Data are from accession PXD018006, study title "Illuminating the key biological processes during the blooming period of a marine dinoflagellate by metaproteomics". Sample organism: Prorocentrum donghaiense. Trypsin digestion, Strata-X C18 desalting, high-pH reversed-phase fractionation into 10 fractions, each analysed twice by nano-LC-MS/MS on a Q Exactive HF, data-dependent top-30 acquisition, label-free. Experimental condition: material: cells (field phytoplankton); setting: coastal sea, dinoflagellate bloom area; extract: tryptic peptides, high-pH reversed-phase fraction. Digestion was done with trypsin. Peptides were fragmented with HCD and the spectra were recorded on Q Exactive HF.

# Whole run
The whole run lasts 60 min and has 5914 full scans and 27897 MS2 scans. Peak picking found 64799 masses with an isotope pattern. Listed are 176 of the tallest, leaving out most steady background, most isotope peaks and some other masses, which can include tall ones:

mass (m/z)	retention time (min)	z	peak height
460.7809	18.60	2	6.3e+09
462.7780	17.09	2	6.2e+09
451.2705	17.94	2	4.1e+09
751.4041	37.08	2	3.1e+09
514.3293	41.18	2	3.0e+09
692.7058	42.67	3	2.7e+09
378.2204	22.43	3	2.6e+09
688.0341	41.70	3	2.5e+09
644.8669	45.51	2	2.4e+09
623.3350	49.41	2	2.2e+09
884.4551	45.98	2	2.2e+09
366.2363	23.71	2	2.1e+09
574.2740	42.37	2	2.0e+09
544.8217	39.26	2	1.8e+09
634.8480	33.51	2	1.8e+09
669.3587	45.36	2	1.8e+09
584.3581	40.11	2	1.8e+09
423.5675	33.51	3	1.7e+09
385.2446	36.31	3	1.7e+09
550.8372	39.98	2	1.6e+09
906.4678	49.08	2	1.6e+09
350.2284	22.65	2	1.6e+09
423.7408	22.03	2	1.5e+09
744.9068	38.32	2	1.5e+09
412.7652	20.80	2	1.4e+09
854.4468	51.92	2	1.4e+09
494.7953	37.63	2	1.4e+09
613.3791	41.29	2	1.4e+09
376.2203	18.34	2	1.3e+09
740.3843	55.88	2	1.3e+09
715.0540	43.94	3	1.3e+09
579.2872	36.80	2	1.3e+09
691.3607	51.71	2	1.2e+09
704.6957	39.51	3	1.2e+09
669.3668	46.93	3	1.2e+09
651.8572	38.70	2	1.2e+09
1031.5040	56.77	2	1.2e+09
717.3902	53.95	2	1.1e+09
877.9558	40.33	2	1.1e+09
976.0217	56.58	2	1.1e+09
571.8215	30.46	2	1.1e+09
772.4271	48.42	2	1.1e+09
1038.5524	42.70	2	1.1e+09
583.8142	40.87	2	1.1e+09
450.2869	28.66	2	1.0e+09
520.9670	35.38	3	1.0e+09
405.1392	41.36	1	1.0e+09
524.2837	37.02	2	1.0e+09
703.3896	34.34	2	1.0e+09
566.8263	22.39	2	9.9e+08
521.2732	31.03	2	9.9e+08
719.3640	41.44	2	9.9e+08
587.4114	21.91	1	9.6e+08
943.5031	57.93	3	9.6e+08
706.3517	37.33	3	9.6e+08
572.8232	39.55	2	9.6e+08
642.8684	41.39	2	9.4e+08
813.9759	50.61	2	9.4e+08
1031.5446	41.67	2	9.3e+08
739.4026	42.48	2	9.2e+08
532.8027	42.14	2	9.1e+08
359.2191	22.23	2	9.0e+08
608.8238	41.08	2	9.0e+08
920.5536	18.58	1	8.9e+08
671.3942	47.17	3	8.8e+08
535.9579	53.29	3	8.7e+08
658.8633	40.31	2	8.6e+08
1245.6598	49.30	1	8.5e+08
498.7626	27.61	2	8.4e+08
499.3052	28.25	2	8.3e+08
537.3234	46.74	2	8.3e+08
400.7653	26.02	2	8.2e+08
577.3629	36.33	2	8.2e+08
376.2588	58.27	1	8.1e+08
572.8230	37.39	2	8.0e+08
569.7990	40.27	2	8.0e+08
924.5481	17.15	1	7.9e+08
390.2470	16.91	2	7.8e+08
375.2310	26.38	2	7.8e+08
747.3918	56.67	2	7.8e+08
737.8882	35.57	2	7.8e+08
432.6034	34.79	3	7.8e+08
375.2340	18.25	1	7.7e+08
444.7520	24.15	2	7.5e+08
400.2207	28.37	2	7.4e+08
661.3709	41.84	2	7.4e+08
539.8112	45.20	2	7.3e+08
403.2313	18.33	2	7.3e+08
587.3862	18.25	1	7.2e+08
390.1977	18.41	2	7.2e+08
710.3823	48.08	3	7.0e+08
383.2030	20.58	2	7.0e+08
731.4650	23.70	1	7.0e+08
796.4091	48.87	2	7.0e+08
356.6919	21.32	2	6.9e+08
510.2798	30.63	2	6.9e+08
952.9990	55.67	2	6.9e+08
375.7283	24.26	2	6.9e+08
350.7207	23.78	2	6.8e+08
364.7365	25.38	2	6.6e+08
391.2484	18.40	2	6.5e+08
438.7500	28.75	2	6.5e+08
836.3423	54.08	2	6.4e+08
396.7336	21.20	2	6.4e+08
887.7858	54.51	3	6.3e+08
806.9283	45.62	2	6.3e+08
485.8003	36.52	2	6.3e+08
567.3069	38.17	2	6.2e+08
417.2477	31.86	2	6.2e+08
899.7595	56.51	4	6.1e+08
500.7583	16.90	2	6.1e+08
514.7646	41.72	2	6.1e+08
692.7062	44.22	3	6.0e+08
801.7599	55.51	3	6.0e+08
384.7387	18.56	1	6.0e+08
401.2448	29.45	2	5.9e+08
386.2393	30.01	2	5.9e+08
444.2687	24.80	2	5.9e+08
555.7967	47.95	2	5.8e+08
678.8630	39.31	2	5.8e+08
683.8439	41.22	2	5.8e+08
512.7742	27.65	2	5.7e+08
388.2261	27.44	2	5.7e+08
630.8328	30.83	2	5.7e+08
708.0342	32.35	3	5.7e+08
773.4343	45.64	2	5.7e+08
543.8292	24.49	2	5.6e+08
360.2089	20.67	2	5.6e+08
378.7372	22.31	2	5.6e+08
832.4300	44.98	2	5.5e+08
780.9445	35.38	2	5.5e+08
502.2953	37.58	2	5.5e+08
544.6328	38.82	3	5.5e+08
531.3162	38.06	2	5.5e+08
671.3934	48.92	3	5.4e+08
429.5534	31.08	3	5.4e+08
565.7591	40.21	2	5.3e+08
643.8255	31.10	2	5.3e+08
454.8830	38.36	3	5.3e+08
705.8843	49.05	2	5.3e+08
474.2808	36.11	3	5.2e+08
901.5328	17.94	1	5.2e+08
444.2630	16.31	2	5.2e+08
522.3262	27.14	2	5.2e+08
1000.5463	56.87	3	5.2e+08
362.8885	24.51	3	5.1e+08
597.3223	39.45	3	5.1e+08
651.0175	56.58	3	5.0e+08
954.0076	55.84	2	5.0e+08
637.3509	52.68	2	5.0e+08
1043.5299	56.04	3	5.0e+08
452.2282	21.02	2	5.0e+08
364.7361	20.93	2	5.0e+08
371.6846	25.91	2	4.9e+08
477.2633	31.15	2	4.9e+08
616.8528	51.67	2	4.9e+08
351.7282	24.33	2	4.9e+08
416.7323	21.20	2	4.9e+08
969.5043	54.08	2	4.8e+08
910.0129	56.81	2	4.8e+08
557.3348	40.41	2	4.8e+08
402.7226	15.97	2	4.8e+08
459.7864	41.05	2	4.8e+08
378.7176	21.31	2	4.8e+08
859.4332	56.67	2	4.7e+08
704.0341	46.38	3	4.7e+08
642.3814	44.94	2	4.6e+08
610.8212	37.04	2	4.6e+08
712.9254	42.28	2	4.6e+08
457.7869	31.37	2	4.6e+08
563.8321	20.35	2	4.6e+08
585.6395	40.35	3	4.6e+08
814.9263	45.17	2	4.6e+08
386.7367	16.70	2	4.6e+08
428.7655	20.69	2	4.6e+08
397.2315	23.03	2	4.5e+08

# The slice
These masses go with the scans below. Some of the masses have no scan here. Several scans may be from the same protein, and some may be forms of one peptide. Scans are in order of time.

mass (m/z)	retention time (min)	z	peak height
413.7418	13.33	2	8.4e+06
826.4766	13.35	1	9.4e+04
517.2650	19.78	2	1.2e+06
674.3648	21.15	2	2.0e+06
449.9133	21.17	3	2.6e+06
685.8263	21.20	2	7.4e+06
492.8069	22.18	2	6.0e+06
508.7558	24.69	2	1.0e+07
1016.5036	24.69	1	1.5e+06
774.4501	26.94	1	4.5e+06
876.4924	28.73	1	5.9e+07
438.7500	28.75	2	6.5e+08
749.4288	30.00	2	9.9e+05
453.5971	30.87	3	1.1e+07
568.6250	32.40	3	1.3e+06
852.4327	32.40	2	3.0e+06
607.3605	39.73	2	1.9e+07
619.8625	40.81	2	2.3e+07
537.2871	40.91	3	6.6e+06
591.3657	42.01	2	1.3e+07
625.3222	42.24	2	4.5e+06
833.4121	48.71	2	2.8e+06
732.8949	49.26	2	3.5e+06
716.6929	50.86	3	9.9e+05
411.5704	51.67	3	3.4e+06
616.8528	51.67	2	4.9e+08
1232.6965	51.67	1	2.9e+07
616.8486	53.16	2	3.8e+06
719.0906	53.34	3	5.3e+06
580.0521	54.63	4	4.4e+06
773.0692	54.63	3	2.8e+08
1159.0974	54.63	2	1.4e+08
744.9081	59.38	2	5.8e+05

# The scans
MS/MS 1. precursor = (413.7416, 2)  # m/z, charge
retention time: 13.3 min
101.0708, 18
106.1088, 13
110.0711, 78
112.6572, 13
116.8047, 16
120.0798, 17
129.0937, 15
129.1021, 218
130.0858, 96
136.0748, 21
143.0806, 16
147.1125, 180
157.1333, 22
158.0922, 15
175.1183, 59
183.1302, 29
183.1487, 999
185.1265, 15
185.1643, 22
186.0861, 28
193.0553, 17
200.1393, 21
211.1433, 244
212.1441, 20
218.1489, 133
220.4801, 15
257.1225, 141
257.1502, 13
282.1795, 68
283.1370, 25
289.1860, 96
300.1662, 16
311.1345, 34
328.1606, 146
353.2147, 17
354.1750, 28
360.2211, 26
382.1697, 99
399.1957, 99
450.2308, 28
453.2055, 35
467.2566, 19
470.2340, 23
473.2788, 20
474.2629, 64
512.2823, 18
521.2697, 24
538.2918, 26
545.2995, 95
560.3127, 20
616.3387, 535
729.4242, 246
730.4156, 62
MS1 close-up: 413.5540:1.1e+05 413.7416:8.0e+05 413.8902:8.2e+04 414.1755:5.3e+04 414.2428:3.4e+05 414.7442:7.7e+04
Matched peaks: 147.1125 -> y1 +K; 218.1489 -> y2 +A; 289.1860 -> y3 +A; 360.2211 -> y4 +A; 474.2629 -> y5 +N; 545.2995 -> y6 +A; 616.3387 -> y7 +A; 729.4242 -> y8 +L; 211.1433 -> b2 +PL; 282.1795 -> b3 +A; 353.2147 -> b4 +A; 467.2566 -> b5 +N; 538.2918 -> b6 +A; 129.1021 -> y1-H2O; 130.0858 -> y1-NH3; 200.1393 -> y2-H2O; 450.2308 -> b5-NH3; 521.2697 -> b6-NH3; 183.1487 -> a2; 143.0806 -> int. AA; 157.1333 -> int. LA-CO; 158.0922 -> int. AN-CO; 185.1265 -> int. LA; 186.0861 -> int. AN; 257.1225 -> int. AAN; 328.1606 -> int. AANA; 212.1441 -> b2 isotope
Best candidate: PLAANAAAK
Assignment confidence: 99%
From: Peridinin-chlorophyll a-binding protein (PCP, A0A2U8YM09, Prorocentrum donghaiense)

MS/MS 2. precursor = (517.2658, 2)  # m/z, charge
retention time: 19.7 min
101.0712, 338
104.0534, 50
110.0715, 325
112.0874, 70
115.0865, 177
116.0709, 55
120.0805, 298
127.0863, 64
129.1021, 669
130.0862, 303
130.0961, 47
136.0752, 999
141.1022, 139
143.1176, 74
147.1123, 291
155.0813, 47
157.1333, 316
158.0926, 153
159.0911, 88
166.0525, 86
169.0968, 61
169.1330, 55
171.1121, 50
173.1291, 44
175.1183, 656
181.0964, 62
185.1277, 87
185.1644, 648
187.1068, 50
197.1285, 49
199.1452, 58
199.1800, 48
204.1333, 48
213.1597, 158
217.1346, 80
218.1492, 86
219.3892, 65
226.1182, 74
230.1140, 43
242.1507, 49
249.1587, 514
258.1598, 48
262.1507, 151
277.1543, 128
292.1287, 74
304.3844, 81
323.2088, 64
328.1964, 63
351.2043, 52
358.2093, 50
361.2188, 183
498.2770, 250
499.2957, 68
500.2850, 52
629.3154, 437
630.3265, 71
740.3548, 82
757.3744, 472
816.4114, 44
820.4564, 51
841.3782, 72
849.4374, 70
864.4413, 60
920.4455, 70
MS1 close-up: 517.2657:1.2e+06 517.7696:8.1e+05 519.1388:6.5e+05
Matched peaks: 175.1183 -> y1 +R; 262.1507 -> y2 +S; 361.2188 -> y3 +V; 498.2770 -> y4 +H; 629.3154 -> y5 +M; 757.3744 -> y6 +Q; 920.4455 -> y7 +Y; 277.1543 -> b2 +LY; 158.0926 -> y1-NH3; 740.3548 -> y6-NH3; 249.1587 -> a2; 169.0968 -> int. VS-H2O; 187.1068 -> int. VS; 292.1287 -> int. YQ; 101.0712 -> Imm-Q; 104.0534 -> Imm-M; 110.0715 -> Imm-H; 112.0874 -> Imm-R-NH3; 136.0752 -> Imm-Y
Best candidate: LYQMHVSR
Assignment confidence: 99%
From: Cytochrome b5 heme-binding domain-containing protein (PCOR1329_LOCUS64508, A0ABN9W6M0, Prorocentrum cordatum)

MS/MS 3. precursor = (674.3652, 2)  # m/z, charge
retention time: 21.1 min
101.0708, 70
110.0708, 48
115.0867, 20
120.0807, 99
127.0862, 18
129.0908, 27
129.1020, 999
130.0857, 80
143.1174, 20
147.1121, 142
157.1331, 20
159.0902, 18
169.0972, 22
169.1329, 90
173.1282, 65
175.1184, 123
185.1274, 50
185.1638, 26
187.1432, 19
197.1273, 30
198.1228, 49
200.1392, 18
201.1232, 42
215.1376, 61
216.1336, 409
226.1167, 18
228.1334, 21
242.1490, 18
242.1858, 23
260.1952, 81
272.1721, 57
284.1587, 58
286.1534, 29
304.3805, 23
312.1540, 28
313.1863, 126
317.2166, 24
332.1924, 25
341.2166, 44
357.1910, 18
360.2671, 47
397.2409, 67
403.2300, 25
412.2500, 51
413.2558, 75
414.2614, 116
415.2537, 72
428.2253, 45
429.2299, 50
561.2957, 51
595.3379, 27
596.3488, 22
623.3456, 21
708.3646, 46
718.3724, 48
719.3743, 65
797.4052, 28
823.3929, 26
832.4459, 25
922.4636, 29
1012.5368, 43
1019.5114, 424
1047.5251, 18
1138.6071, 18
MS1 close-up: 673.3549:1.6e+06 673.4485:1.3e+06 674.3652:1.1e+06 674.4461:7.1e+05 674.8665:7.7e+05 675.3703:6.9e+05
Matched peaks: 147.1121 -> y1 +K; 332.1924 -> y3 +GQ; 403.2300 -> y4 +A; 561.2957 -> y6 +SA; 708.3646 -> y7 +F; 823.3929 -> y8 +D; 922.4636 -> y9 +V; 1019.5114 -> y10 +P; 201.1232 -> b2 +IS; 129.1020 -> y1-H2O; 130.0857 -> y1-NH3; 623.3456 -> b6-NH3; 429.2299 -> b8-NH3++; 173.1282 -> a2; 312.1540 -> int. PVD; 313.1863 -> int. SKP; 101.0708 -> Imm-Q; 120.0807 -> Imm-F
Best candidate: ISKPVDFSAAGQK
Assignment confidence: 99%
From: EIF3d (PCOR1329_LOCUS85606, A0ABN9YIQ7, Prorocentrum cordatum)

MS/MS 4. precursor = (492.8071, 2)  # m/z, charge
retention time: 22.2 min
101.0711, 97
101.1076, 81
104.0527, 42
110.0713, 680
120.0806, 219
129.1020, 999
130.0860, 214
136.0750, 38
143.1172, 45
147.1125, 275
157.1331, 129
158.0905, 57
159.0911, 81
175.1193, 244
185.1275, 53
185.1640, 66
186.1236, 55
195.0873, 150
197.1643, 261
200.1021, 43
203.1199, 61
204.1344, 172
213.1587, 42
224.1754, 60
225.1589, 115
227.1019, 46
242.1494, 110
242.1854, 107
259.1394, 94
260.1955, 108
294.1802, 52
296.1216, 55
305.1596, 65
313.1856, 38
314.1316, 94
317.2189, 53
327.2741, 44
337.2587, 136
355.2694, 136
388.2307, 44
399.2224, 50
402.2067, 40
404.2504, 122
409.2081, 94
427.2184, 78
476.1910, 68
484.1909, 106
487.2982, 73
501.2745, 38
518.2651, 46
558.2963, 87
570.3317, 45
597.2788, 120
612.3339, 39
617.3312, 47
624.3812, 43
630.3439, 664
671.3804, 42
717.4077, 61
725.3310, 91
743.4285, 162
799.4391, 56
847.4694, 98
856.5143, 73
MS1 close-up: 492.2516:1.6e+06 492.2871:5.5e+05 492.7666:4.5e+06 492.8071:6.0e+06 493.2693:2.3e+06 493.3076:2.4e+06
Matched peaks: 147.1125 -> y1 +K; 204.1344 -> y2 +G; 317.2189 -> y3 +I; 404.2504 -> y4 +S; 630.3439 -> y6 +PE; 743.4285 -> y7 +I; 856.5143 -> y8 +L; 242.1854 -> b2 +KL; 355.2694 -> b3 +I; 129.1020 -> y1-H2O; 130.0860 -> y1-NH3; 186.1236 -> y2-H2O; 612.3339 -> y6-H2O; 224.1754 -> b2-H2O; 225.1589 -> b2-NH3; 337.2587 -> b3-H2O; 101.1076 -> a1; 327.2741 -> a3; 296.1216 -> int. PES-H2O; 314.1316 -> int. PES; 427.2184 -> int. IPES
Best candidate: KLIPESIGK
Assignment confidence: 99%
From: Small ribosomal subunit protein eS1 (PCOR1329_LOCUS17886, A0ABN9R736, Prorocentrum cordatum)

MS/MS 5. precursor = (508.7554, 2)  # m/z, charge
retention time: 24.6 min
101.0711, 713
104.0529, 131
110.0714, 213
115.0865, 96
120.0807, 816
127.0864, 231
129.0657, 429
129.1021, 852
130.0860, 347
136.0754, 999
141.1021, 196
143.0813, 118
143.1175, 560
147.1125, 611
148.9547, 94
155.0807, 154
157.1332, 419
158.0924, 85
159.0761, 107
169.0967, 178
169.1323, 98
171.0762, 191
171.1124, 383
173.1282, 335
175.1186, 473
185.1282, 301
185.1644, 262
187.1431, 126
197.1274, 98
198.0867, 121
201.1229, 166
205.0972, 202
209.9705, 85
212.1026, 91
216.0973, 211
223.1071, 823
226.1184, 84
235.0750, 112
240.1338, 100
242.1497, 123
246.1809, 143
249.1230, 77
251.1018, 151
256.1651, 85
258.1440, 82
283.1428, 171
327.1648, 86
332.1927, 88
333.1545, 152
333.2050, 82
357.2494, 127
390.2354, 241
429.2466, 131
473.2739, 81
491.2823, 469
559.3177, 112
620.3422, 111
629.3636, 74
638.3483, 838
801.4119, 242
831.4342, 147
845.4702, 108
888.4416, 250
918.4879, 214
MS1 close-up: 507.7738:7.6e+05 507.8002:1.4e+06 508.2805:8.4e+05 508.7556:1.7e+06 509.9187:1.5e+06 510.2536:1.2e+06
Matched peaks: 147.1125 -> y1 +K; 246.1809 -> y2 +V; 390.2354 -> y4 +GS; 491.2823 -> y5 +T; 638.3483 -> y6 +F; 801.4119 -> y7 +Y; 888.4416 -> y8 +S; 129.0657 -> b2 +GA; 216.0973 -> b3 +S; 129.1021 -> y1-H2O; 130.0860 -> y1-NH3; 473.2739 -> y5-H2O; 620.3422 -> y6-H2O; 198.0867 -> b3-H2O; 101.0711 -> a2; 159.0761 -> int. AS; 223.1071 -> int. SY-CO; 249.1230 -> int. FT; 251.1018 -> int. SY; 120.0807 -> Imm-F; 136.0754 -> Imm-Y
Best candidate: GASYFTGSVK
Assignment confidence: 99%
From: Photosynthesis system II assembly factor Ycf48/Hcf136-like domain-containing protein (PCOR1329_LOCUS42179, A0ABN9TTD9, Prorocentrum cordatum)

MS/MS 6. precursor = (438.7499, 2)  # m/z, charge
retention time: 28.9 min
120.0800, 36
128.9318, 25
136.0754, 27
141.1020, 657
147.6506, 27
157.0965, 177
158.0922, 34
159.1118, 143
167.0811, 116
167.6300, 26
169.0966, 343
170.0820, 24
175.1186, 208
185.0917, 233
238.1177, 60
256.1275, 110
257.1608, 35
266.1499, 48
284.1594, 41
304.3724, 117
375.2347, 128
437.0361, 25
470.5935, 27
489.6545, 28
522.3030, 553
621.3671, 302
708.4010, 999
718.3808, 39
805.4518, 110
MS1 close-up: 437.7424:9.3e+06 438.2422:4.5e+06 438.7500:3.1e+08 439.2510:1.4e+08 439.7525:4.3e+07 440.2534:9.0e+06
Matched peaks: 175.1186 -> y1 +R; 375.2347 -> y3 +TV; 522.3030 -> y4 +F; 621.3671 -> y5 +V; 708.4010 -> y6 +S; 805.4518 -> y7 +P; 169.0966 -> b2 +AP; 256.1275 -> b3 +S; 158.0922 -> y1-NH3; 257.1608 -> y2-NH3; 238.1177 -> b3-H2O; 141.1020 -> a2; 157.0965 -> int. PS-CO; 167.0811 -> int. PS-H2O; 185.0917 -> int. PS; 266.1499 -> int. PSV-H2O; 284.1594 -> int. PSV; 120.0800 -> Imm-F
Best candidate: APSVFTVR
Assignment confidence: 99%
From: Small ribosomal subunit protein eS1 (PCOR1329_LOCUS17886, A0ABN9R736, Prorocentrum cordatum)

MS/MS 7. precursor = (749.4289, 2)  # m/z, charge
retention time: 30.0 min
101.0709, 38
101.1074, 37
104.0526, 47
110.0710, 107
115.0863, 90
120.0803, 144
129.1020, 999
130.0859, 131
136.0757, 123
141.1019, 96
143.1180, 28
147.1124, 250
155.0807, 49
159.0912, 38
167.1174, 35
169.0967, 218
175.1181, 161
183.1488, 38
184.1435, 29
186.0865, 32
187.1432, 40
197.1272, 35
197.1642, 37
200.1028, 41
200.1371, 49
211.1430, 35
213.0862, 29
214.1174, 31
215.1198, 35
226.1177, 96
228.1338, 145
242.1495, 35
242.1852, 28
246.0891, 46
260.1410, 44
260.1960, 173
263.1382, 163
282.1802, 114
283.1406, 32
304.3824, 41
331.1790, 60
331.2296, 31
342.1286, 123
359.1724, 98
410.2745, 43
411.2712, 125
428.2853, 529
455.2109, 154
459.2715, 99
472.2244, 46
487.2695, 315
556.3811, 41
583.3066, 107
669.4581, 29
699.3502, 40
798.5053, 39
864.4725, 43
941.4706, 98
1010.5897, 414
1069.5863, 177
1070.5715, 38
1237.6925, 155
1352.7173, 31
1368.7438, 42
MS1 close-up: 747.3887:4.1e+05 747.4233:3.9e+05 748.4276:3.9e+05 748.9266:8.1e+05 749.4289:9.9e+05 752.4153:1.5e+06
Matched peaks: 147.1124 -> y1 +K; 260.1960 -> y2 +L; 331.2296 -> y3 +A; 428.2853 -> y4 +P; 556.3811 -> y5 +K; 669.4581 -> y6 +L; 798.5053 -> y7 +E; 1010.5897 -> y9 +PD; 1237.6925 -> y12 +GGL; 1368.7438 -> y13 +M; 260.1410 -> b2 +KM; 487.2695 -> b5 +GGL; 699.3502 -> b7 +PD; 941.4706 -> b9 +EL; 1069.5863 -> b10 +K; 129.1020 -> y1-H2O; 130.0859 -> y1-NH3; 242.1852 -> y2-H2O; 410.2745 -> y4-H2O; 101.1074 -> a1; 459.2715 -> a5; 228.1338 -> int. GGL; 246.0891 -> int. MGG; 282.1802 -> int. PAL; 342.1286 -> int. PDE; 359.1724 -> int. MGGL; 455.2109 -> int. LPDE; 583.3066 -> int. PDELK; 104.0526 -> Imm-M
Best candidate: KMGGLPDELKPALK at M+1
Assignment confidence: 99%
From: Uncharacterized protein (PCOR1329_LOCUS64377, A0ABN9W615, Prorocentrum cordatum)

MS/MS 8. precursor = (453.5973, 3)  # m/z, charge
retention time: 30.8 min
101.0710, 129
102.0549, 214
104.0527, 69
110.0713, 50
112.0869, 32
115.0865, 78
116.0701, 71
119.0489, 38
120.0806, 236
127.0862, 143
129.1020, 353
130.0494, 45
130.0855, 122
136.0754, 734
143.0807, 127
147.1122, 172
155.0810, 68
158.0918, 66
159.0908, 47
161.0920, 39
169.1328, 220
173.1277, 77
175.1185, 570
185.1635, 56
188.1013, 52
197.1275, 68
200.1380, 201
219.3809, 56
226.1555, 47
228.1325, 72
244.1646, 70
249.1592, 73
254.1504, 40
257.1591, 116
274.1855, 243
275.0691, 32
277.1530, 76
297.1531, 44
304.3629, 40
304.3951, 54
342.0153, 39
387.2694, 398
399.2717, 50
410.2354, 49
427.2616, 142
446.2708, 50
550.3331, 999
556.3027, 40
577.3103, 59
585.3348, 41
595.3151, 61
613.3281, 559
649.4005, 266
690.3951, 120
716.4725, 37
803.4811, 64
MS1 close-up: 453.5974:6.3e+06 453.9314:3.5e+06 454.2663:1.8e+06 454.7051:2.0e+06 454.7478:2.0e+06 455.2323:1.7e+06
Matched peaks: 175.1185 -> y1 +R; 274.1855 -> y2 +V; 387.2694 -> y3 +L; 550.3331 -> y4 +Y; 649.4005 -> y5 +V; 803.4811 -> y7 +GP; 200.1380 -> b2 +KA; 427.2616 -> b4 +NI; 556.3027 -> b5 +E; 613.3281 -> b6 +G; 158.0918 -> y1-NH3; 257.1591 -> y2-NH3; 297.1531 -> b3-NH3; 410.2354 -> b4-NH3; 595.3151 -> b6-H2O; 399.2717 -> a4; 585.3348 -> a6; 127.0862 -> int. GP-CO; 155.0810 -> int. GP; 169.1328 -> int. PV-CO; 197.1275 -> int. PV; 228.1325 -> int. NI; 249.1592 -> int. YL-CO; 254.1504 -> int. GPV; 277.1530 -> int. YL; 102.0549 -> Imm-E; 112.0869 -> Imm-R-NH3; 136.0754 -> Imm-Y
Best candidate: KANIEGPVYLVR
Assignment confidence: 99%
From: Uncharacterized protein (PCOR1329_LOCUS25322, A0ABN9S093, Prorocentrum cordatum)

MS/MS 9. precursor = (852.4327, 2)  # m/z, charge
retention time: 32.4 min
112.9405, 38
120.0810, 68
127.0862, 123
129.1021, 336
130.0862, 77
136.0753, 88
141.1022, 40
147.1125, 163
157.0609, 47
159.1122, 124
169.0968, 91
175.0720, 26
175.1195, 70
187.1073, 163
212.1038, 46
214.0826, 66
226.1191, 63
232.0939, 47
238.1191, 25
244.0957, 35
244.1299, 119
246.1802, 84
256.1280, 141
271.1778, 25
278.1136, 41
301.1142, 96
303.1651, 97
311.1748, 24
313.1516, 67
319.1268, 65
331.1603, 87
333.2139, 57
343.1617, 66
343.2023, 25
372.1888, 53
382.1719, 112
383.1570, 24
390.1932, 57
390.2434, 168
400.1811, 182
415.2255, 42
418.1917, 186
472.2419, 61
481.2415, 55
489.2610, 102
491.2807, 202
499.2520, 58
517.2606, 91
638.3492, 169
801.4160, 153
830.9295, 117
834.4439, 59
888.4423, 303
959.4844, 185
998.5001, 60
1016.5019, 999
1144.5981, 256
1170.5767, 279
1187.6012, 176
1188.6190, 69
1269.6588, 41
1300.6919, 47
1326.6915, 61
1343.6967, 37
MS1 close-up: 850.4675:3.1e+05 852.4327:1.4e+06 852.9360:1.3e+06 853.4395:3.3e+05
Compared with scan 5, the neutral mass is about 687.35 Da heavier. Recurring here: scan 5's y1, y2, y5, y6, y7 and y8.
Matched peaks: 147.1125 -> y1 +K; 246.1802 -> y2 +V; 333.2139 -> y3 +S; 491.2807 -> y5 +TG; 638.3492 -> y6 +F; 801.4160 -> y7 +Y; 888.4423 -> y8 +S; 959.4844 -> y9 +A; 1016.5019 -> y10 +G; 1187.6012 -> y11 +K(+43.01); 1343.6967 -> y13 +GV; 187.1073 -> b2 +VS; 418.1917 -> b5 +SSG; 517.2606 -> b6 +V; 129.1021 -> y1-H2O; 130.0862 -> y1-NH3; 998.5001 -> y10-H2O; 1170.5767 -> y11-NH3; 169.0968 -> b2-H2O; 256.1280 -> b3-H2O; 343.1617 -> b4-H2O; 400.1811 -> b5-H2O; 499.2520 -> b6-H2O; 159.1122 -> a2; 157.0609 -> int. SS-H2O; 175.0720 -> int. SS; 214.0826 -> int. SSG-H2O; 226.1191 -> int. SGV-H2O; 232.0939 -> int. SSG; 244.1299 -> int. SGV; 271.1778 -> int. VK(+43.01); 319.1268 -> int. SSSG; 331.1603 -> int. SSGV; 120.0810 -> Imm-F; 136.0753 -> Imm-Y
Best candidate: VSSSGVK(+43.01)GASYFTGSVK
Assignment confidence: 90%
From: Photosynthesis system II assembly factor Ycf48/Hcf136-like domain-containing protein (PCOR1329_LOCUS42179, A0ABN9TTD9, Prorocentrum cordatum)

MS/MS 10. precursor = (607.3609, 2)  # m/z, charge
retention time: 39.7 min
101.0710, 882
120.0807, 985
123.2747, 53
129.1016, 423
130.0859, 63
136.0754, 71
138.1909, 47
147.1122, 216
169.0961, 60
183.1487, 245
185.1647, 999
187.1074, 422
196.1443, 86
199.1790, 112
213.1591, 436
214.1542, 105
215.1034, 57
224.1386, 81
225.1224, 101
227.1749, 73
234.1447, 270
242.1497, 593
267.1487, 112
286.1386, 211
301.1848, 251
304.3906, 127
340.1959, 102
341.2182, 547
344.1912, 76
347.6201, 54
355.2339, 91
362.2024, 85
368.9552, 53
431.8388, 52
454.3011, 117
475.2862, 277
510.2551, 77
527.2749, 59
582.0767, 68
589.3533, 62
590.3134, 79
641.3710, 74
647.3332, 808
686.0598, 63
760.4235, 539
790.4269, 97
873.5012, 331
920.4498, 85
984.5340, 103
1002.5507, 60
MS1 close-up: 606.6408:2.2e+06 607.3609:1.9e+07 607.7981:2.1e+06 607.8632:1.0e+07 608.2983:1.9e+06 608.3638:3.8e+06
Matched peaks: 147.1122 -> y1 +K; 234.1447 -> y2 +S; 362.2024 -> y3 +Q; 475.2862 -> y4 +L; 590.3134 -> y5 +D; 647.3332 -> y6 +G; 760.4235 -> y7 +I; 873.5012 -> y8 +L; 213.1591 -> b2 +VL; 341.2182 -> b3 +Q; 454.3011 -> b4 +L; 129.1016 -> y1-H2O; 130.0859 -> y1-NH3; 344.1912 -> y3-H2O; 984.5340 -> y9-NH3; 185.1647 -> a2; 199.1790 -> int. LI-CO; 214.1542 -> int. LQ-CO; 227.1749 -> int. LI; 242.1497 -> int. LQ; 286.1386 -> int. IGD; 355.2339 -> int. LQL; 101.0710 -> Imm-Q
Best candidate: VLQLIGDLQSK
Assignment confidence: 99%
From: Uncharacterized protein (PCOR1329_LOCUS45726, A0ABN9U6Z3, Prorocentrum cordatum)

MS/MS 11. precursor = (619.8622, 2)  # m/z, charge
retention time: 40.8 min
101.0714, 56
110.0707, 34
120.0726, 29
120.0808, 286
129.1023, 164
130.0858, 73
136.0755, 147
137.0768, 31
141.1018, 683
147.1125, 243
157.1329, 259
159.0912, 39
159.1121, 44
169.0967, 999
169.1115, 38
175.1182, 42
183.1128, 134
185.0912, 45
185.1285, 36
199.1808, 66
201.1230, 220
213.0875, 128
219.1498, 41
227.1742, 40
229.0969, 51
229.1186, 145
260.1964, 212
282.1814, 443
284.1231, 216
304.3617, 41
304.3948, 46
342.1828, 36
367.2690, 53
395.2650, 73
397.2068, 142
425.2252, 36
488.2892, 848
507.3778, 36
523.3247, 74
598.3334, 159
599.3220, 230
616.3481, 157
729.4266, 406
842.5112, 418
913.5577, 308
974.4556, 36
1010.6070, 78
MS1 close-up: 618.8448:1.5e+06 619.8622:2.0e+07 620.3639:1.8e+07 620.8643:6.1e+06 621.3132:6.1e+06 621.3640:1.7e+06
Matched peaks: 147.1125 -> y1 +K; 260.1964 -> y2 +L; 488.2892 -> y4 +PM; 616.3481 -> y5 +Q; 729.4266 -> y6 +L; 842.5112 -> y7 +L; 913.5577 -> y8 +A; 1010.6070 -> y9 +P; 229.1186 -> b2 +ID; 397.2068 -> b4 +PA; 129.1023 -> y1-H2O; 130.0858 -> y1-NH3; 599.3220 -> y5-NH3; 201.1230 -> a2; 141.1018 -> int. PA-CO; 157.1329 -> int. AL-CO; 169.0967 -> int. PA; 185.0912 -> int. DP-CO; 185.1285 -> int. AL; 199.1808 -> int. LL-CO; 213.0875 -> int. DP; 227.1742 -> int. LL; 282.1814 -> int. PAL; 284.1231 -> int. DPA; 342.1828 -> int. PML; 395.2650 -> int. PALL; 523.3247 -> int. PALLQ; 101.0714 -> Imm-Q
Best candidate: IDPALLQPMLK
Assignment confidence: 99%
From: RNA helicase (PCOR1329_LOCUS23537, A0ABN9RTA6, Prorocentrum cordatum)

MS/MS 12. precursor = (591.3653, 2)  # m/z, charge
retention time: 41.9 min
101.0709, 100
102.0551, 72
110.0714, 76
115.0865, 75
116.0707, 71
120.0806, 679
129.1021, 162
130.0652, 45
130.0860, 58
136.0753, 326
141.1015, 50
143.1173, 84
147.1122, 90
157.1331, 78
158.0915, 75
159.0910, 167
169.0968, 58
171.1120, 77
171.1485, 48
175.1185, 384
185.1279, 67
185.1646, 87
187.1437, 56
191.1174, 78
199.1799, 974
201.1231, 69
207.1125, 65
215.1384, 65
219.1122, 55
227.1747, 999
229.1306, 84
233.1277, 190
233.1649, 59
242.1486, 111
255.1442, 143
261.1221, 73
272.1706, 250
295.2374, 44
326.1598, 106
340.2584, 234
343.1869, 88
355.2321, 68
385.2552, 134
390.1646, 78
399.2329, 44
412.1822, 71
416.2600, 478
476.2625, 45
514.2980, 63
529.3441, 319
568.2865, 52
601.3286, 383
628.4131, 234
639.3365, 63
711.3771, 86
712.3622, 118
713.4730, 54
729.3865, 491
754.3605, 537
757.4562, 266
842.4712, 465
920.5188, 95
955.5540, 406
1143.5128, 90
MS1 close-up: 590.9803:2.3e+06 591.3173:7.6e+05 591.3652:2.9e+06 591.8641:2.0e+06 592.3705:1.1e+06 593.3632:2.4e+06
Matched peaks: 175.1185 -> y1 +R; 272.1706 -> y2 +P; 385.2552 -> y3 +L; 514.2980 -> y4 +E; 601.3286 -> y5 +S; 729.3865 -> y6 +Q; 842.4712 -> y7 +L; 955.5540 -> y8 +L; 227.1747 -> b2 +LL; 340.2584 -> b3 +L; 158.0915 -> y1-NH3; 255.1442 -> y2-NH3; 711.3771 -> y6-H2O; 712.3622 -> y6-NH3; 199.1799 -> a2; 242.1486 -> int. LQ; 355.2321 -> int. LLQ; 101.0709 -> Imm-Q; 102.0551 -> Imm-E
Best candidate: LLLLQSELPR
Assignment confidence: 99%
From: Uncharacterized protein (PCOR1329_LOCUS13566, A0ABN9QRS8, Prorocentrum cordatum)

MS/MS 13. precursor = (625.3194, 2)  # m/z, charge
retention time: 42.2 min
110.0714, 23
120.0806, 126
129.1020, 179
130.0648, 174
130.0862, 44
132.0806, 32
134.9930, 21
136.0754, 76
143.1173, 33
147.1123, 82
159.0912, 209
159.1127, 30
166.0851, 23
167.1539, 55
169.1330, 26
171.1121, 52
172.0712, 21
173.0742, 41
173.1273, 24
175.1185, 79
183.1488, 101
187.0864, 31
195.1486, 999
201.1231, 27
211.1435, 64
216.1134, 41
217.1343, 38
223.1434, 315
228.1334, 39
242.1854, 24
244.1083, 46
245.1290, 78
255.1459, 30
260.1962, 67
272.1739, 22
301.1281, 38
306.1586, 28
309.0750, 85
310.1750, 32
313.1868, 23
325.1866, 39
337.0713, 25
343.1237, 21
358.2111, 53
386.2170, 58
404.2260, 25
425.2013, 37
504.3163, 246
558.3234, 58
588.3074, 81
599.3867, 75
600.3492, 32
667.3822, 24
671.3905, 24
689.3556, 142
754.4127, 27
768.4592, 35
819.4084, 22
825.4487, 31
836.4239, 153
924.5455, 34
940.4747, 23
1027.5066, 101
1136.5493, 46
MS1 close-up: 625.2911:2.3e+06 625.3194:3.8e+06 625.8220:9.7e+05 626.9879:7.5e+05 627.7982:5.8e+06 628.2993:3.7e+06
Matched peaks: 175.1185 -> y1 +R; 588.3074 -> y5; 689.3556 -> y6 +T; 836.4239 -> y7 +F; 1136.5493 -> y10 +GGW; 171.1121 -> b2 +LG; 228.1334 -> b3 +G; 143.1173 -> a2; 301.1281 -> int. GGW; 120.0806 -> Imm-F; 159.0912 -> Imm-W
Best candidate: LGGWFTGLNER
Assignment confidence: 99%
From: Dynein heavy chain C-terminal domain-containing protein (PCOR1329_LOCUS14628, A0ABN9QSX9, Prorocentrum cordatum)

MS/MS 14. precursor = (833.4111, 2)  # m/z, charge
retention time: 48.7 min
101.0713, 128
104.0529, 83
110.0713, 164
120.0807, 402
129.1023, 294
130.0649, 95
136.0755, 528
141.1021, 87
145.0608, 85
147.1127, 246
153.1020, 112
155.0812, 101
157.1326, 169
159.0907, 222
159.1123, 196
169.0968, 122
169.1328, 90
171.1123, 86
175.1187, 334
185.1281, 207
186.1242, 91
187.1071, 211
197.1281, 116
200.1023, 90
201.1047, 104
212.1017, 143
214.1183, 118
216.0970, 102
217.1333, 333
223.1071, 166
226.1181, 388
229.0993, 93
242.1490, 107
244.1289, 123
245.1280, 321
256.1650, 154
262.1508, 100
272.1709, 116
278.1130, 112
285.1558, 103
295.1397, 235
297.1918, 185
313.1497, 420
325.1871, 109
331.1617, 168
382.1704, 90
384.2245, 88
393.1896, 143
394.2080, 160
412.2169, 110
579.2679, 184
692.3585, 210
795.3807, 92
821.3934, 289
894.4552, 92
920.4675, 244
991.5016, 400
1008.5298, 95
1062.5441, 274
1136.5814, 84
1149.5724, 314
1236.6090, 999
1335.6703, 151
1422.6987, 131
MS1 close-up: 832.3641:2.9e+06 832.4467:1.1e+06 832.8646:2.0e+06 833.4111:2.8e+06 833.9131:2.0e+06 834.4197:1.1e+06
Matched peaks: 175.1187 -> y1 +R; 262.1508 -> y2 +S; 393.1896 -> y3 +M; 579.2679 -> y4 +W; 692.3585 -> y5 +L; 821.3934 -> y6 +E; 920.4675 -> y7 +V; 991.5016 -> y8 +A; 1062.5441 -> y9 +A; 1149.5724 -> y10 +S; 1236.6090 -> y11 +S; 1335.6703 -> y12 +V; 1422.6987 -> y13 +S; 145.0608 -> b2 +GS; 244.1289 -> b3 +V; 331.1617 -> b4 +S; 245.1280 -> y2-NH3; 226.1181 -> b3-H2O; 313.1497 -> b4-H2O; 412.2169 -> b5-H2O; 159.1123 -> int. SV-CO; 169.0968 -> int. SV-H2O; 171.1123 -> int. AV; 187.1071 -> int. SV; 242.1490 -> int. AAV; 104.0529 -> Imm-M; 159.0907 -> Imm-W
Best candidate: GSVSVSSAAVELWMSR
Assignment confidence: 90%
From: Glutamyl-tRNA reductase N-terminal domain-containing protein (PCOR1329_LOCUS37252, A0ABN9TAJ1, Prorocentrum cordatum)

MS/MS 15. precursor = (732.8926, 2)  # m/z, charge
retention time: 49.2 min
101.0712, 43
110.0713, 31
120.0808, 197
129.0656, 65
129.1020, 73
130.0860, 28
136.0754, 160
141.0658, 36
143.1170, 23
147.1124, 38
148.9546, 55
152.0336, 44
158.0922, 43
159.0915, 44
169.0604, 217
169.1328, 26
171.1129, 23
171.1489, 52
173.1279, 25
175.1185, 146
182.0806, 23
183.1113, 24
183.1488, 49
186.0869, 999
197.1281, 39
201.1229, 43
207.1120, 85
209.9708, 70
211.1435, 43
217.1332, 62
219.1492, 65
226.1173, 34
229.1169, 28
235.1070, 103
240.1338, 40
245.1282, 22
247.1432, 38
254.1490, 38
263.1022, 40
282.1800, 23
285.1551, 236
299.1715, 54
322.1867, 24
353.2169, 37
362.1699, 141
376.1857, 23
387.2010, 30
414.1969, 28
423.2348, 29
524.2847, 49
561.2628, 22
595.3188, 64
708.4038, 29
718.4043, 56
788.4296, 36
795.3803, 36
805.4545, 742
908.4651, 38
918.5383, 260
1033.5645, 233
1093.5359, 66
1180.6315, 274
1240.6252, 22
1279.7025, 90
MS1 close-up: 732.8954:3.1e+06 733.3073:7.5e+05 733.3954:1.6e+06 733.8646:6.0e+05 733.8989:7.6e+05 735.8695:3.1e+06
Matched peaks: 175.1185 -> y1 +R; 322.1867 -> y2 +F; 423.2348 -> y3 +T; 524.2847 -> y4 +T; 595.3188 -> y5 +A; 708.4038 -> y6 +I; 805.4545 -> y7 +P; 918.5383 -> y8 +L; 1033.5645 -> y9 +D; 1180.6315 -> y10 +F; 1279.7025 -> y11 +V; 186.0869 -> b2 +GQ; 285.1551 -> b3 +V; 788.4296 -> y7-NH3; 169.0604 -> b2-NH3; 158.0922 -> a2; 183.1488 -> int. LP-CO; 201.1229 -> int. DL-CO; 211.1435 -> int. LP; 219.1492 -> int. VF-CO; 229.1169 -> int. DL; 235.1070 -> int. FD-CO; 247.1432 -> int. VF; 263.1022 -> int. FD; 282.1800 -> int. PIA; 362.1699 -> int. VFD; 376.1857 -> int. FDL; 101.0712 -> Imm-Q; 120.0808 -> Imm-F
Best candidate: GQVFDLPIATTFR
Assignment confidence: 99%
From: DNA topoisomerase (PCOR1329_LOCUS32625, A0ABN9SUA4, Prorocentrum cordatum)

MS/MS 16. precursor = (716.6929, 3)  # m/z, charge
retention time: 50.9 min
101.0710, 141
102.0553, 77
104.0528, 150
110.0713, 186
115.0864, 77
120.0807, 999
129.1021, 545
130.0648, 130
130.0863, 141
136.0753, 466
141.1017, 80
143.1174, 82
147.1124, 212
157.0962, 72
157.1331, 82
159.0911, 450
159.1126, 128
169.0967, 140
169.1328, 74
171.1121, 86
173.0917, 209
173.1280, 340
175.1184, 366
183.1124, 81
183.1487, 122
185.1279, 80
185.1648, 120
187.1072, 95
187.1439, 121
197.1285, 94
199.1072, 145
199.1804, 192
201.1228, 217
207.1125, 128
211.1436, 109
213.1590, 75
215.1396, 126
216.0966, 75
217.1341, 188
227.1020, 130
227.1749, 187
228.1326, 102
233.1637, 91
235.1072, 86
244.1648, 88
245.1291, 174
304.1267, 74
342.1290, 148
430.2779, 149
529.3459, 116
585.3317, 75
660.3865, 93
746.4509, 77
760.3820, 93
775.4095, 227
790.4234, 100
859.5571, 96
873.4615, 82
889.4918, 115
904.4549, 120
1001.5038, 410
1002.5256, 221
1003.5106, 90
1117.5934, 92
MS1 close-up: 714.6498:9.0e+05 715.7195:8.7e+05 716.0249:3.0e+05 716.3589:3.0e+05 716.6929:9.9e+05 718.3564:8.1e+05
Matched peaks: 175.1184 -> y1 +R; 430.2779 -> y4 +AAL; 529.3459 -> y5 +V; 660.3865 -> y6 +M; 775.4095 -> y7 +D; 904.4549 -> y8 +E; 1001.5038 -> y9 +P; 245.1291 -> b5-H2O++; 342.1290 -> int. PED; 102.0553 -> Imm-E; 104.0528 -> Imm-M; 120.0807 -> Imm-F; 136.0753 -> Imm-Y
Best candidate: TKGYGFVSFSAPEDMVAALR at M+2
Assignment confidence: 90%
From: RRM domain-containing protein (PCOR1329_LOCUS7124, A0ABN9Q2D4, Prorocentrum cordatum)

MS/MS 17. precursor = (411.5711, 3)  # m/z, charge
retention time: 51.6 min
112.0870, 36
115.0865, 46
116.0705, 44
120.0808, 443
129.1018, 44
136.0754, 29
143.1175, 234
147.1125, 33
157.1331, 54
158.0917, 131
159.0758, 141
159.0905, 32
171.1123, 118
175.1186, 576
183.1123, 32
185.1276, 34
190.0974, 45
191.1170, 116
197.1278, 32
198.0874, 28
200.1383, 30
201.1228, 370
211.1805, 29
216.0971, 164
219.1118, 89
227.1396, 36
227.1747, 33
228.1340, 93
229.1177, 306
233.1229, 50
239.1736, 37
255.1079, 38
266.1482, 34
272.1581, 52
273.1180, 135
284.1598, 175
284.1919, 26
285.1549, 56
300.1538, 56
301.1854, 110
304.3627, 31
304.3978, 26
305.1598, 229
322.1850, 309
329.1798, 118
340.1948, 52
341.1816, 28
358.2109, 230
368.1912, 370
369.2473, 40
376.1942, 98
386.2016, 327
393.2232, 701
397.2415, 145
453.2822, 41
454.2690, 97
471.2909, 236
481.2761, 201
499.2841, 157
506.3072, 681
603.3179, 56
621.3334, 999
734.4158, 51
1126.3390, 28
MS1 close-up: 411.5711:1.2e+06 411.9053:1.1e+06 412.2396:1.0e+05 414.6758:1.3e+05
Matched peaks: 175.1186 -> y1 +R; 322.1850 -> y2 +F; 393.2232 -> y3 +A; 506.3072 -> y4 +L; 621.3334 -> y5 +D; 734.4158 -> y6 +I; 159.0758 -> b2 +TG; 216.0971 -> b3 +G; 329.1798 -> b4 +I; 386.2016 -> b5 +G; 499.2841 -> b6 +I; 158.0917 -> y1-NH3; 305.1598 -> y2-NH3; 376.1942 -> y3-NH3; 603.3179 -> y5-H2O; 198.0874 -> b3-H2O; 368.1912 -> b5-H2O; 481.2761 -> b6-H2O; 301.1854 -> a4; 471.2909 -> a6; 143.1175 -> int. GI-CO; 157.1331 -> int. LA-CO; 171.1123 -> int. GI; 185.1276 -> int. LA; 191.1170 -> int. AF-CO; 201.1228 -> int. ID-CO; 219.1118 -> int. AF; 227.1747 -> int. II; 228.1340 -> int. GGI; 229.1177 -> int. ID; 285.1549 -> int. GGIG; 300.1538 -> int. DLA; 112.0870 -> Imm-R-NH3; 120.0808 -> Imm-F
Best candidate: TGGIGIIDLAFR
Assignment confidence: 99%
From: Photosynthesis system II assembly factor Ycf48/Hcf136-like domain-containing protein (PCOR1329_LOCUS42179, A0ABN9TTD9, Prorocentrum cordatum)

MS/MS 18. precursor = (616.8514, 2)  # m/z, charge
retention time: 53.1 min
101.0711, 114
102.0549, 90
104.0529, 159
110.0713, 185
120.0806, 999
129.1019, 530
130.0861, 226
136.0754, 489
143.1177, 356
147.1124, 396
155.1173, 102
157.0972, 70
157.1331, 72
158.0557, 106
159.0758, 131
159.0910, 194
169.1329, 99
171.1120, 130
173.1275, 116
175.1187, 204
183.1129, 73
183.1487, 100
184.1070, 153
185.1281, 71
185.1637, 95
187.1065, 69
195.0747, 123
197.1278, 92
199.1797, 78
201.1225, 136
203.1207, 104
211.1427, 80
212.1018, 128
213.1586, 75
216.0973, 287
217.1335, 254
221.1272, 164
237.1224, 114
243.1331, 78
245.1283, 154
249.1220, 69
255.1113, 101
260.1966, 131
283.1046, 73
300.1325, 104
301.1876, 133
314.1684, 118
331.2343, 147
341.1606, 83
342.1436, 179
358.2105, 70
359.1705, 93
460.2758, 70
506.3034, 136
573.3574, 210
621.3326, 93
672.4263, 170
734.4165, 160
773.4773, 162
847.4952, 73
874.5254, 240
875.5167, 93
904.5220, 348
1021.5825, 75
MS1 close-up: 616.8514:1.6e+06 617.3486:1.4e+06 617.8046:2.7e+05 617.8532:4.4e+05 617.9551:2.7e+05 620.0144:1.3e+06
The same neutral mass as scan 17, in a different charge state. The peaks in common include that scan's b2, b3, y1, y4, y5 and y6.
Matched peaks: 175.1187 -> y1 +R; 506.3034 -> y4 +LAF; 621.3326 -> y5 +D; 734.4165 -> y6 +I; 847.4952 -> y7 +I; 904.5220 -> y8 +G; 159.0758 -> b2 +TG; 216.0973 -> b3 +G; 120.0806 -> Imm-F
Best candidate: TGGIGIIDLAFR
Assignment confidence: 99%
From: Photosynthesis system II assembly factor Ycf48/Hcf136-like domain-containing protein (PCOR1329_LOCUS42179, A0ABN9TTD9, Prorocentrum cordatum)

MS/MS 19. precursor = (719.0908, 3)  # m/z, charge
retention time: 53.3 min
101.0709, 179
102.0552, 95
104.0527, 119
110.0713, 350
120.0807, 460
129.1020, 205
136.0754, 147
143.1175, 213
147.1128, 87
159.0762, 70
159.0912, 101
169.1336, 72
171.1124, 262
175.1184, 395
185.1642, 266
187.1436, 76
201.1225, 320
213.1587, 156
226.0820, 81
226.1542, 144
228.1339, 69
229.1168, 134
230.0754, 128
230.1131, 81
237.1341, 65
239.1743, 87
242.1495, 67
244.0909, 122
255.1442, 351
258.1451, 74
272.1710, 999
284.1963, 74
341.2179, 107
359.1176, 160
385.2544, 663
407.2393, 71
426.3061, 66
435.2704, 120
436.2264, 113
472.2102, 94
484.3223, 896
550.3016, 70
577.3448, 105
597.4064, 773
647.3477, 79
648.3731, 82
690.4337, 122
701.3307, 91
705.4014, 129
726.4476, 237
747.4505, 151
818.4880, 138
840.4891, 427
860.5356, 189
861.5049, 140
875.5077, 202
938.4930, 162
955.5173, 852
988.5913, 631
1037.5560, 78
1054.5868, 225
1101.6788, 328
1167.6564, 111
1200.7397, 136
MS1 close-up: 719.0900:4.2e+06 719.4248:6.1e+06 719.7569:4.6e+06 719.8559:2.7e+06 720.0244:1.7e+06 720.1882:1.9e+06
Matched peaks: 175.1184 -> y1 +R; 272.1710 -> y2 +P; 385.2544 -> y3 +I; 484.3223 -> y4 +V; 597.4064 -> y5 +L; 726.4476 -> y6 +E; 840.4891 -> y7 +N; 955.5173 -> y8 +D; 1054.5868 -> y9 +V; 648.3731 -> y11++ +QL; 171.1124 -> b2 +LG; 284.1963 -> b3 +I; 341.2179 -> b4 +G; 690.4337 -> b7 +LVH; 747.4505 -> b8 +G; 860.5356 -> b9 +L; 988.5913 -> b10 +Q; 1101.6788 -> b11 +L; 1200.7397 -> b12 +V; 255.1442 -> y2-NH3; 938.4930 -> y8-NH3; 1037.5560 -> y9-NH3; 143.1175 -> a2; 185.1642 -> int. LV-CO; 213.1587 -> int. LV; 226.0820 -> int. NE-H2O; 228.1339 -> int. GIG; 230.0754 -> int. DN; 237.1341 -> int. VH; 242.1495 -> int. LQ; 244.0909 -> int. NE; 359.1176 -> int. DNE; 407.2393 -> int. GLVH; 436.2264 -> int. HGLQ; 101.0709 -> Imm-Q; 102.0552 -> Imm-E; 110.0713 -> Imm-H
Best candidate: LGIGLVHGLQLVDNELVIPR
Assignment confidence: 99%
From: DNA topoisomerase (PCOR1329_LOCUS32625, A0ABN9SUA4, Prorocentrum cordatum)

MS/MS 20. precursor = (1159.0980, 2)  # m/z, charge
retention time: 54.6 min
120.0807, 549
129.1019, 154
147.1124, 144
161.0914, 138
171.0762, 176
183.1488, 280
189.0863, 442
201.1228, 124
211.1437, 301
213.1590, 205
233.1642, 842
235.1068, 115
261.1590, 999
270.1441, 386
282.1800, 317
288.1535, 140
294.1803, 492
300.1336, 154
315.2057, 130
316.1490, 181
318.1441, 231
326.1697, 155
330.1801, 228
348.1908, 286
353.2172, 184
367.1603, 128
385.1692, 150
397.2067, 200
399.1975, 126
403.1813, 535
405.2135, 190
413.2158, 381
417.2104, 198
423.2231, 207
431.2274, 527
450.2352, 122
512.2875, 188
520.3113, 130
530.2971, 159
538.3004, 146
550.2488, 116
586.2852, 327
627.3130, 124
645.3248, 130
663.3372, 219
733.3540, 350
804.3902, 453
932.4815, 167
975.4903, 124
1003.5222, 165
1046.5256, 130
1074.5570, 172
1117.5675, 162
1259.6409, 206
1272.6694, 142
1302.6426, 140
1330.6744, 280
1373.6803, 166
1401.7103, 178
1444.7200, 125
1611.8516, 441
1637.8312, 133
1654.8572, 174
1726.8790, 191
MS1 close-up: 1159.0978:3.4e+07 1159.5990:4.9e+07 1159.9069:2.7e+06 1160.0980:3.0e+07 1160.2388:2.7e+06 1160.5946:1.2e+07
Matched peaks: 147.1124 -> y1 +K; 294.1803 -> y2 +F; 423.2231 -> y3 +E; 586.2852 -> y4 +Y; 733.3540 -> y5 +F; 804.3902 -> y6 +A; 975.4903 -> y7 +K(+43.01); 1046.5256 -> y8 +A; 1117.5675 -> y9 +A; 1302.6426 -> y11 +NA; 1373.6803 -> y12 +A; 1444.7200 -> y13 +A; 1654.8572 -> y15 +PL; 261.1590 -> b2 +LF; 348.1908 -> b3 +S; 663.3372 -> b6 +TVD; 129.1019 -> y1-H2O; 405.2135 -> y3-H2O; 1637.8312 -> y15-NH3; 330.1801 -> b3-H2O; 431.2274 -> b4-H2O; 530.2971 -> b5-H2O; 645.3248 -> b6-H2O; 233.1642 -> a2; 161.0914 -> int. ST-CO; 171.0762 -> int. ST-H2O; 183.1488 -> int. PL-CO; 189.0863 -> int. ST; 201.1228 -> int. TV; 211.1437 -> int. PL; 235.1068 -> int. FS; 270.1441 -> int. STV-H2O; 282.1800 -> int. PLA; 288.1535 -> int. STV; 316.1490 -> int. TVD; 326.1697 -> int. DPL; 353.2172 -> int. PLAA; 397.2067 -> int. DPLA; 403.1813 -> int. STVD; 538.3004 -> int. PLAANA; 120.0807 -> Imm-F
Best candidate: LFSTVDPLAANAAAK(+43.01)AFYEFK
Assignment confidence: 85%
From: Peridinin-chlorophyll a-binding protein (PCP, A0A2U8YM09, Prorocentrum donghaiense)

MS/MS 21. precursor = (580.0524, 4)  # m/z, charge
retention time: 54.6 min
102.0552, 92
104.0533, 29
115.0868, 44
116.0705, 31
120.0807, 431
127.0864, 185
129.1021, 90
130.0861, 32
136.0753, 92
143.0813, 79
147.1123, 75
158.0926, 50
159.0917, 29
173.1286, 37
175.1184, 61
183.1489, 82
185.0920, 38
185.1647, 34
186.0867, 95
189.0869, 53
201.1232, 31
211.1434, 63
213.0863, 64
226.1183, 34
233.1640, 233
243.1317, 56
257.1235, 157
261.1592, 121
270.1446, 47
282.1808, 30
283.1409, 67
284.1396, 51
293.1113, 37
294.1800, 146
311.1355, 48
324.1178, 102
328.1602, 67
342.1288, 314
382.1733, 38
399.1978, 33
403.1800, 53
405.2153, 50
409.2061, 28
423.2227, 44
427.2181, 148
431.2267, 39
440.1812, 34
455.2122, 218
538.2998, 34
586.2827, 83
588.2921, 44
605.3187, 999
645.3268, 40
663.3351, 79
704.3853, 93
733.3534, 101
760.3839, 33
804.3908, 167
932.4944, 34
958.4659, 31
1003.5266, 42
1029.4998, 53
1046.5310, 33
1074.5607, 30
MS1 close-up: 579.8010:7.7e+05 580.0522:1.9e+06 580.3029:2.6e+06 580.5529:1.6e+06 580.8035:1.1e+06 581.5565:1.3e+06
The same neutral mass and time as scan 20, whose b2, b6, y2, y3, y4, y5, y6 and y8 recur. So this is probably the same peptide, although on its own this scan gives no match.
Matched peaks: none made
Best candidate: no peptide assigned

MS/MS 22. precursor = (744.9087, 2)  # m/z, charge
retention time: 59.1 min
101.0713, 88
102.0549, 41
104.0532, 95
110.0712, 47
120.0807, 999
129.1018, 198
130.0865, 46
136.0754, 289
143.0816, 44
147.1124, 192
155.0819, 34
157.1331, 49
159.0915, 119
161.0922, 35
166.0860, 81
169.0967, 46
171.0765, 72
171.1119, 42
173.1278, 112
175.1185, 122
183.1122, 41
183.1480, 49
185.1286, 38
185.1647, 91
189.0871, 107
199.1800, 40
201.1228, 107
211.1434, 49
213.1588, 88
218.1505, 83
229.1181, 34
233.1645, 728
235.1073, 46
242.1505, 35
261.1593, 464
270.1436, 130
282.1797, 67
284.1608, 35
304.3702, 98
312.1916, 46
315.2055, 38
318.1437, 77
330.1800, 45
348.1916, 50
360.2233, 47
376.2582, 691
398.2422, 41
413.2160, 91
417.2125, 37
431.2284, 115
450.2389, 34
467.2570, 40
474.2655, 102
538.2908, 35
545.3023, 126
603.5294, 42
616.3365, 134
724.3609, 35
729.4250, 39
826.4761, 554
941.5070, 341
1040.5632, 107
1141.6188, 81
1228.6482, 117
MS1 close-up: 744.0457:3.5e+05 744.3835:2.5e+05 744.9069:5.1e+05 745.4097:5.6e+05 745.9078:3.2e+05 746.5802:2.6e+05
Compared with scan 1, this peptide measures about 662.33 Da heavier. The peaks in common include that scan's y1, y2, y4, y5, y6, y7 and y8.
Matched peaks: 147.1124 -> y1 +K; 218.1505 -> y2 +A; 360.2233 -> y4 +AA; 474.2655 -> y5 +N; 545.3023 -> y6 +A; 616.3365 -> y7 +A; 729.4250 -> y8 +L; 826.4761 -> y9 +P; 941.5070 -> y10 +D; 1040.5632 -> y11 +V; 1141.6188 -> y12 +T; 1228.6482 -> y13 +S; 261.1593 -> b2 +LF; 348.1916 -> b3 +S; 129.1018 -> y1-H2O; 130.0865 -> y1-NH3; 201.1228 -> y2-NH3; 330.1800 -> b3-H2O; 431.2284 -> b4-H2O; 233.1645 -> a2; 143.0816 -> int. AA; 157.1331 -> int. LA-CO; 161.0922 -> int. ST-CO; 171.0765 -> int. ST-H2O; 183.1480 -> int. PL-CO; 185.1286 -> int. LA; 189.0871 -> int. ST; 211.1434 -> int. PL; 235.1073 -> int. FS; 282.1797 -> int. PLA; 467.2570 -> int. PLAAN; 120.0807 -> Imm-F
Best candidate: LFSTVDPLAANAAAK
Assignment confidence: 99%
From: Peridinin-chlorophyll a-binding protein (PCP, A0A2U8YM09, Prorocentrum donghaiense)

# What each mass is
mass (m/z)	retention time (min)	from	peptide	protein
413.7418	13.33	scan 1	PLAANAAAK	PCP
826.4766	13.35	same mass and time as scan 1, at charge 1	PLAANAAAK	PCP
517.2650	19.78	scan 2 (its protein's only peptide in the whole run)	LYQMHVSR	Cytochrome b5 heme-binding domain-containing protein (A0ABN9W6M0) (rests on one peptide)
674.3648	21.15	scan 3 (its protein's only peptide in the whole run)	ISKPVDFSAAGQK	EIF3d (A0ABN9YIQ7) (rests on one peptide)
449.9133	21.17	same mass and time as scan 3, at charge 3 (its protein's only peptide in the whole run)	ISKPVDFSAAGQK	EIF3d (A0ABN9YIQ7) (rests on one peptide)
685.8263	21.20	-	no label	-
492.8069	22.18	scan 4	KLIPESIGK	Small ribosomal subunit protein eS1 (A0ABN9R736)
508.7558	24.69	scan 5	GASYFTGSVK	Photosynthesis system II assembly factor Ycf48/Hcf136-like domain-containing protein (A0ABN9TTD9)
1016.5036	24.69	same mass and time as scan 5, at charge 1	GASYFTGSVK	Photosynthesis system II assembly factor Ycf48/Hcf136-like domain-containing protein (A0ABN9TTD9)
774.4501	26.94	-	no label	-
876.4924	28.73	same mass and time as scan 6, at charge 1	APSVFTVR	Small ribosomal subunit protein eS1 (A0ABN9R736)
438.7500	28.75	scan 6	APSVFTVR	Small ribosomal subunit protein eS1 (A0ABN9R736)
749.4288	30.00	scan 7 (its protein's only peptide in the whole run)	KMGGLPDELKPALK at M+1	Uncharacterized protein (A0ABN9W615) (rests on one peptide)
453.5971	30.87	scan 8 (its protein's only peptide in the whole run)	KANIEGPVYLVR	Uncharacterized protein (A0ABN9S093) (rests on one peptide)
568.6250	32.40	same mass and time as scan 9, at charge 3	VSSSGVK(+43.01)GASYFTGSVK	Photosynthesis system II assembly factor Ycf48/Hcf136-like domain-containing protein (A0ABN9TTD9)
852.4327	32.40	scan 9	VSSSGVK(+43.01)GASYFTGSVK	Photosynthesis system II assembly factor Ycf48/Hcf136-like domain-containing protein (A0ABN9TTD9)
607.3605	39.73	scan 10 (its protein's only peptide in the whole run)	VLQLIGDLQSK	Uncharacterized protein (A0ABN9U6Z3) (rests on one peptide)
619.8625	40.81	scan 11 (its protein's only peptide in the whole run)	IDPALLQPMLK	RNA helicase (A0ABN9RTA6) (rests on one peptide)
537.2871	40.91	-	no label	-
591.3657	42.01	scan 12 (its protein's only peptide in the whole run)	LLLLQSELPR	Uncharacterized protein (A0ABN9QRS8) (rests on one peptide)
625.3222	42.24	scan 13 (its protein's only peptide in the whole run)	LGGWFTGLNER	Dynein heavy chain C-terminal domain-containing protein (A0ABN9QSX9) (rests on one peptide)
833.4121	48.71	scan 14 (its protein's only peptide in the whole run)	GSVSVSSAAVELWMSR	Glutamyl-tRNA reductase N-terminal domain-containing protein (A0ABN9TAJ1) (rests on one peptide)
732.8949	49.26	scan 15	GQVFDLPIATTFR	DNA topoisomerase (A0ABN9SUA4)
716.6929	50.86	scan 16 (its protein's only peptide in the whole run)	TKGYGFVSFSAPEDMVAALR at M+2	RRM domain-containing protein (A0ABN9Q2D4) (rests on one peptide)
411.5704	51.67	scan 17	TGGIGIIDLAFR	Photosynthesis system II assembly factor Ycf48/Hcf136-like domain-containing protein (A0ABN9TTD9)
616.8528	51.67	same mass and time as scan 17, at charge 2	TGGIGIIDLAFR	Photosynthesis system II assembly factor Ycf48/Hcf136-like domain-containing protein (A0ABN9TTD9)
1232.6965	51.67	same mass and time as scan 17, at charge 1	TGGIGIIDLAFR	Photosynthesis system II assembly factor Ycf48/Hcf136-like domain-containing protein (A0ABN9TTD9)
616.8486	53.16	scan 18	TGGIGIIDLAFR	Photosynthesis system II assembly factor Ycf48/Hcf136-like domain-containing protein (A0ABN9TTD9)
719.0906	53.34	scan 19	LGIGLVHGLQLVDNELVIPR	DNA topoisomerase (A0ABN9SUA4)
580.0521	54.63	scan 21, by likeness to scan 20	LFSTVDPLAANAAAK(+43.01)AFYEFK	PCP
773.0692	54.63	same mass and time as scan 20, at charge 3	LFSTVDPLAANAAAK(+43.01)AFYEFK	PCP
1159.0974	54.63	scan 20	LFSTVDPLAANAAAK(+43.01)AFYEFK	PCP
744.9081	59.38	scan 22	LFSTVDPLAANAAAK	PCP

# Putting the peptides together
- Scans 1, 20 and 22: 3 peptides of Peridinin-chlorophyll a-binding protein (PCP, A0A2U8YM09, Prorocentrum donghaiense). These scans cover residues 338-358 of its 365 residues.
- Scans 4 and 6: 2 peptides of Small ribosomal subunit protein eS1 (PCOR1329_LOCUS17886, A0ABN9R736, Prorocentrum cordatum). These scans cover residues 215-222 and 368-376 of its 447 residues.
- Scans 5, 9, 17 and 18: 3 peptides of Photosynthesis system II assembly factor Ycf48/Hcf136-like domain-containing protein (PCOR1329_LOCUS42179, A0ABN9TTD9, Prorocentrum cordatum). These scans cover residues 56-72 and 165-176 of its 241 residues.
- Scans 15 and 19: 2 peptides of DNA topoisomerase (PCOR1329_LOCUS32625, A0ABN9SUA4, Prorocentrum cordatum). These scans cover residues 255-267 and 532-551 of its 1288 residues.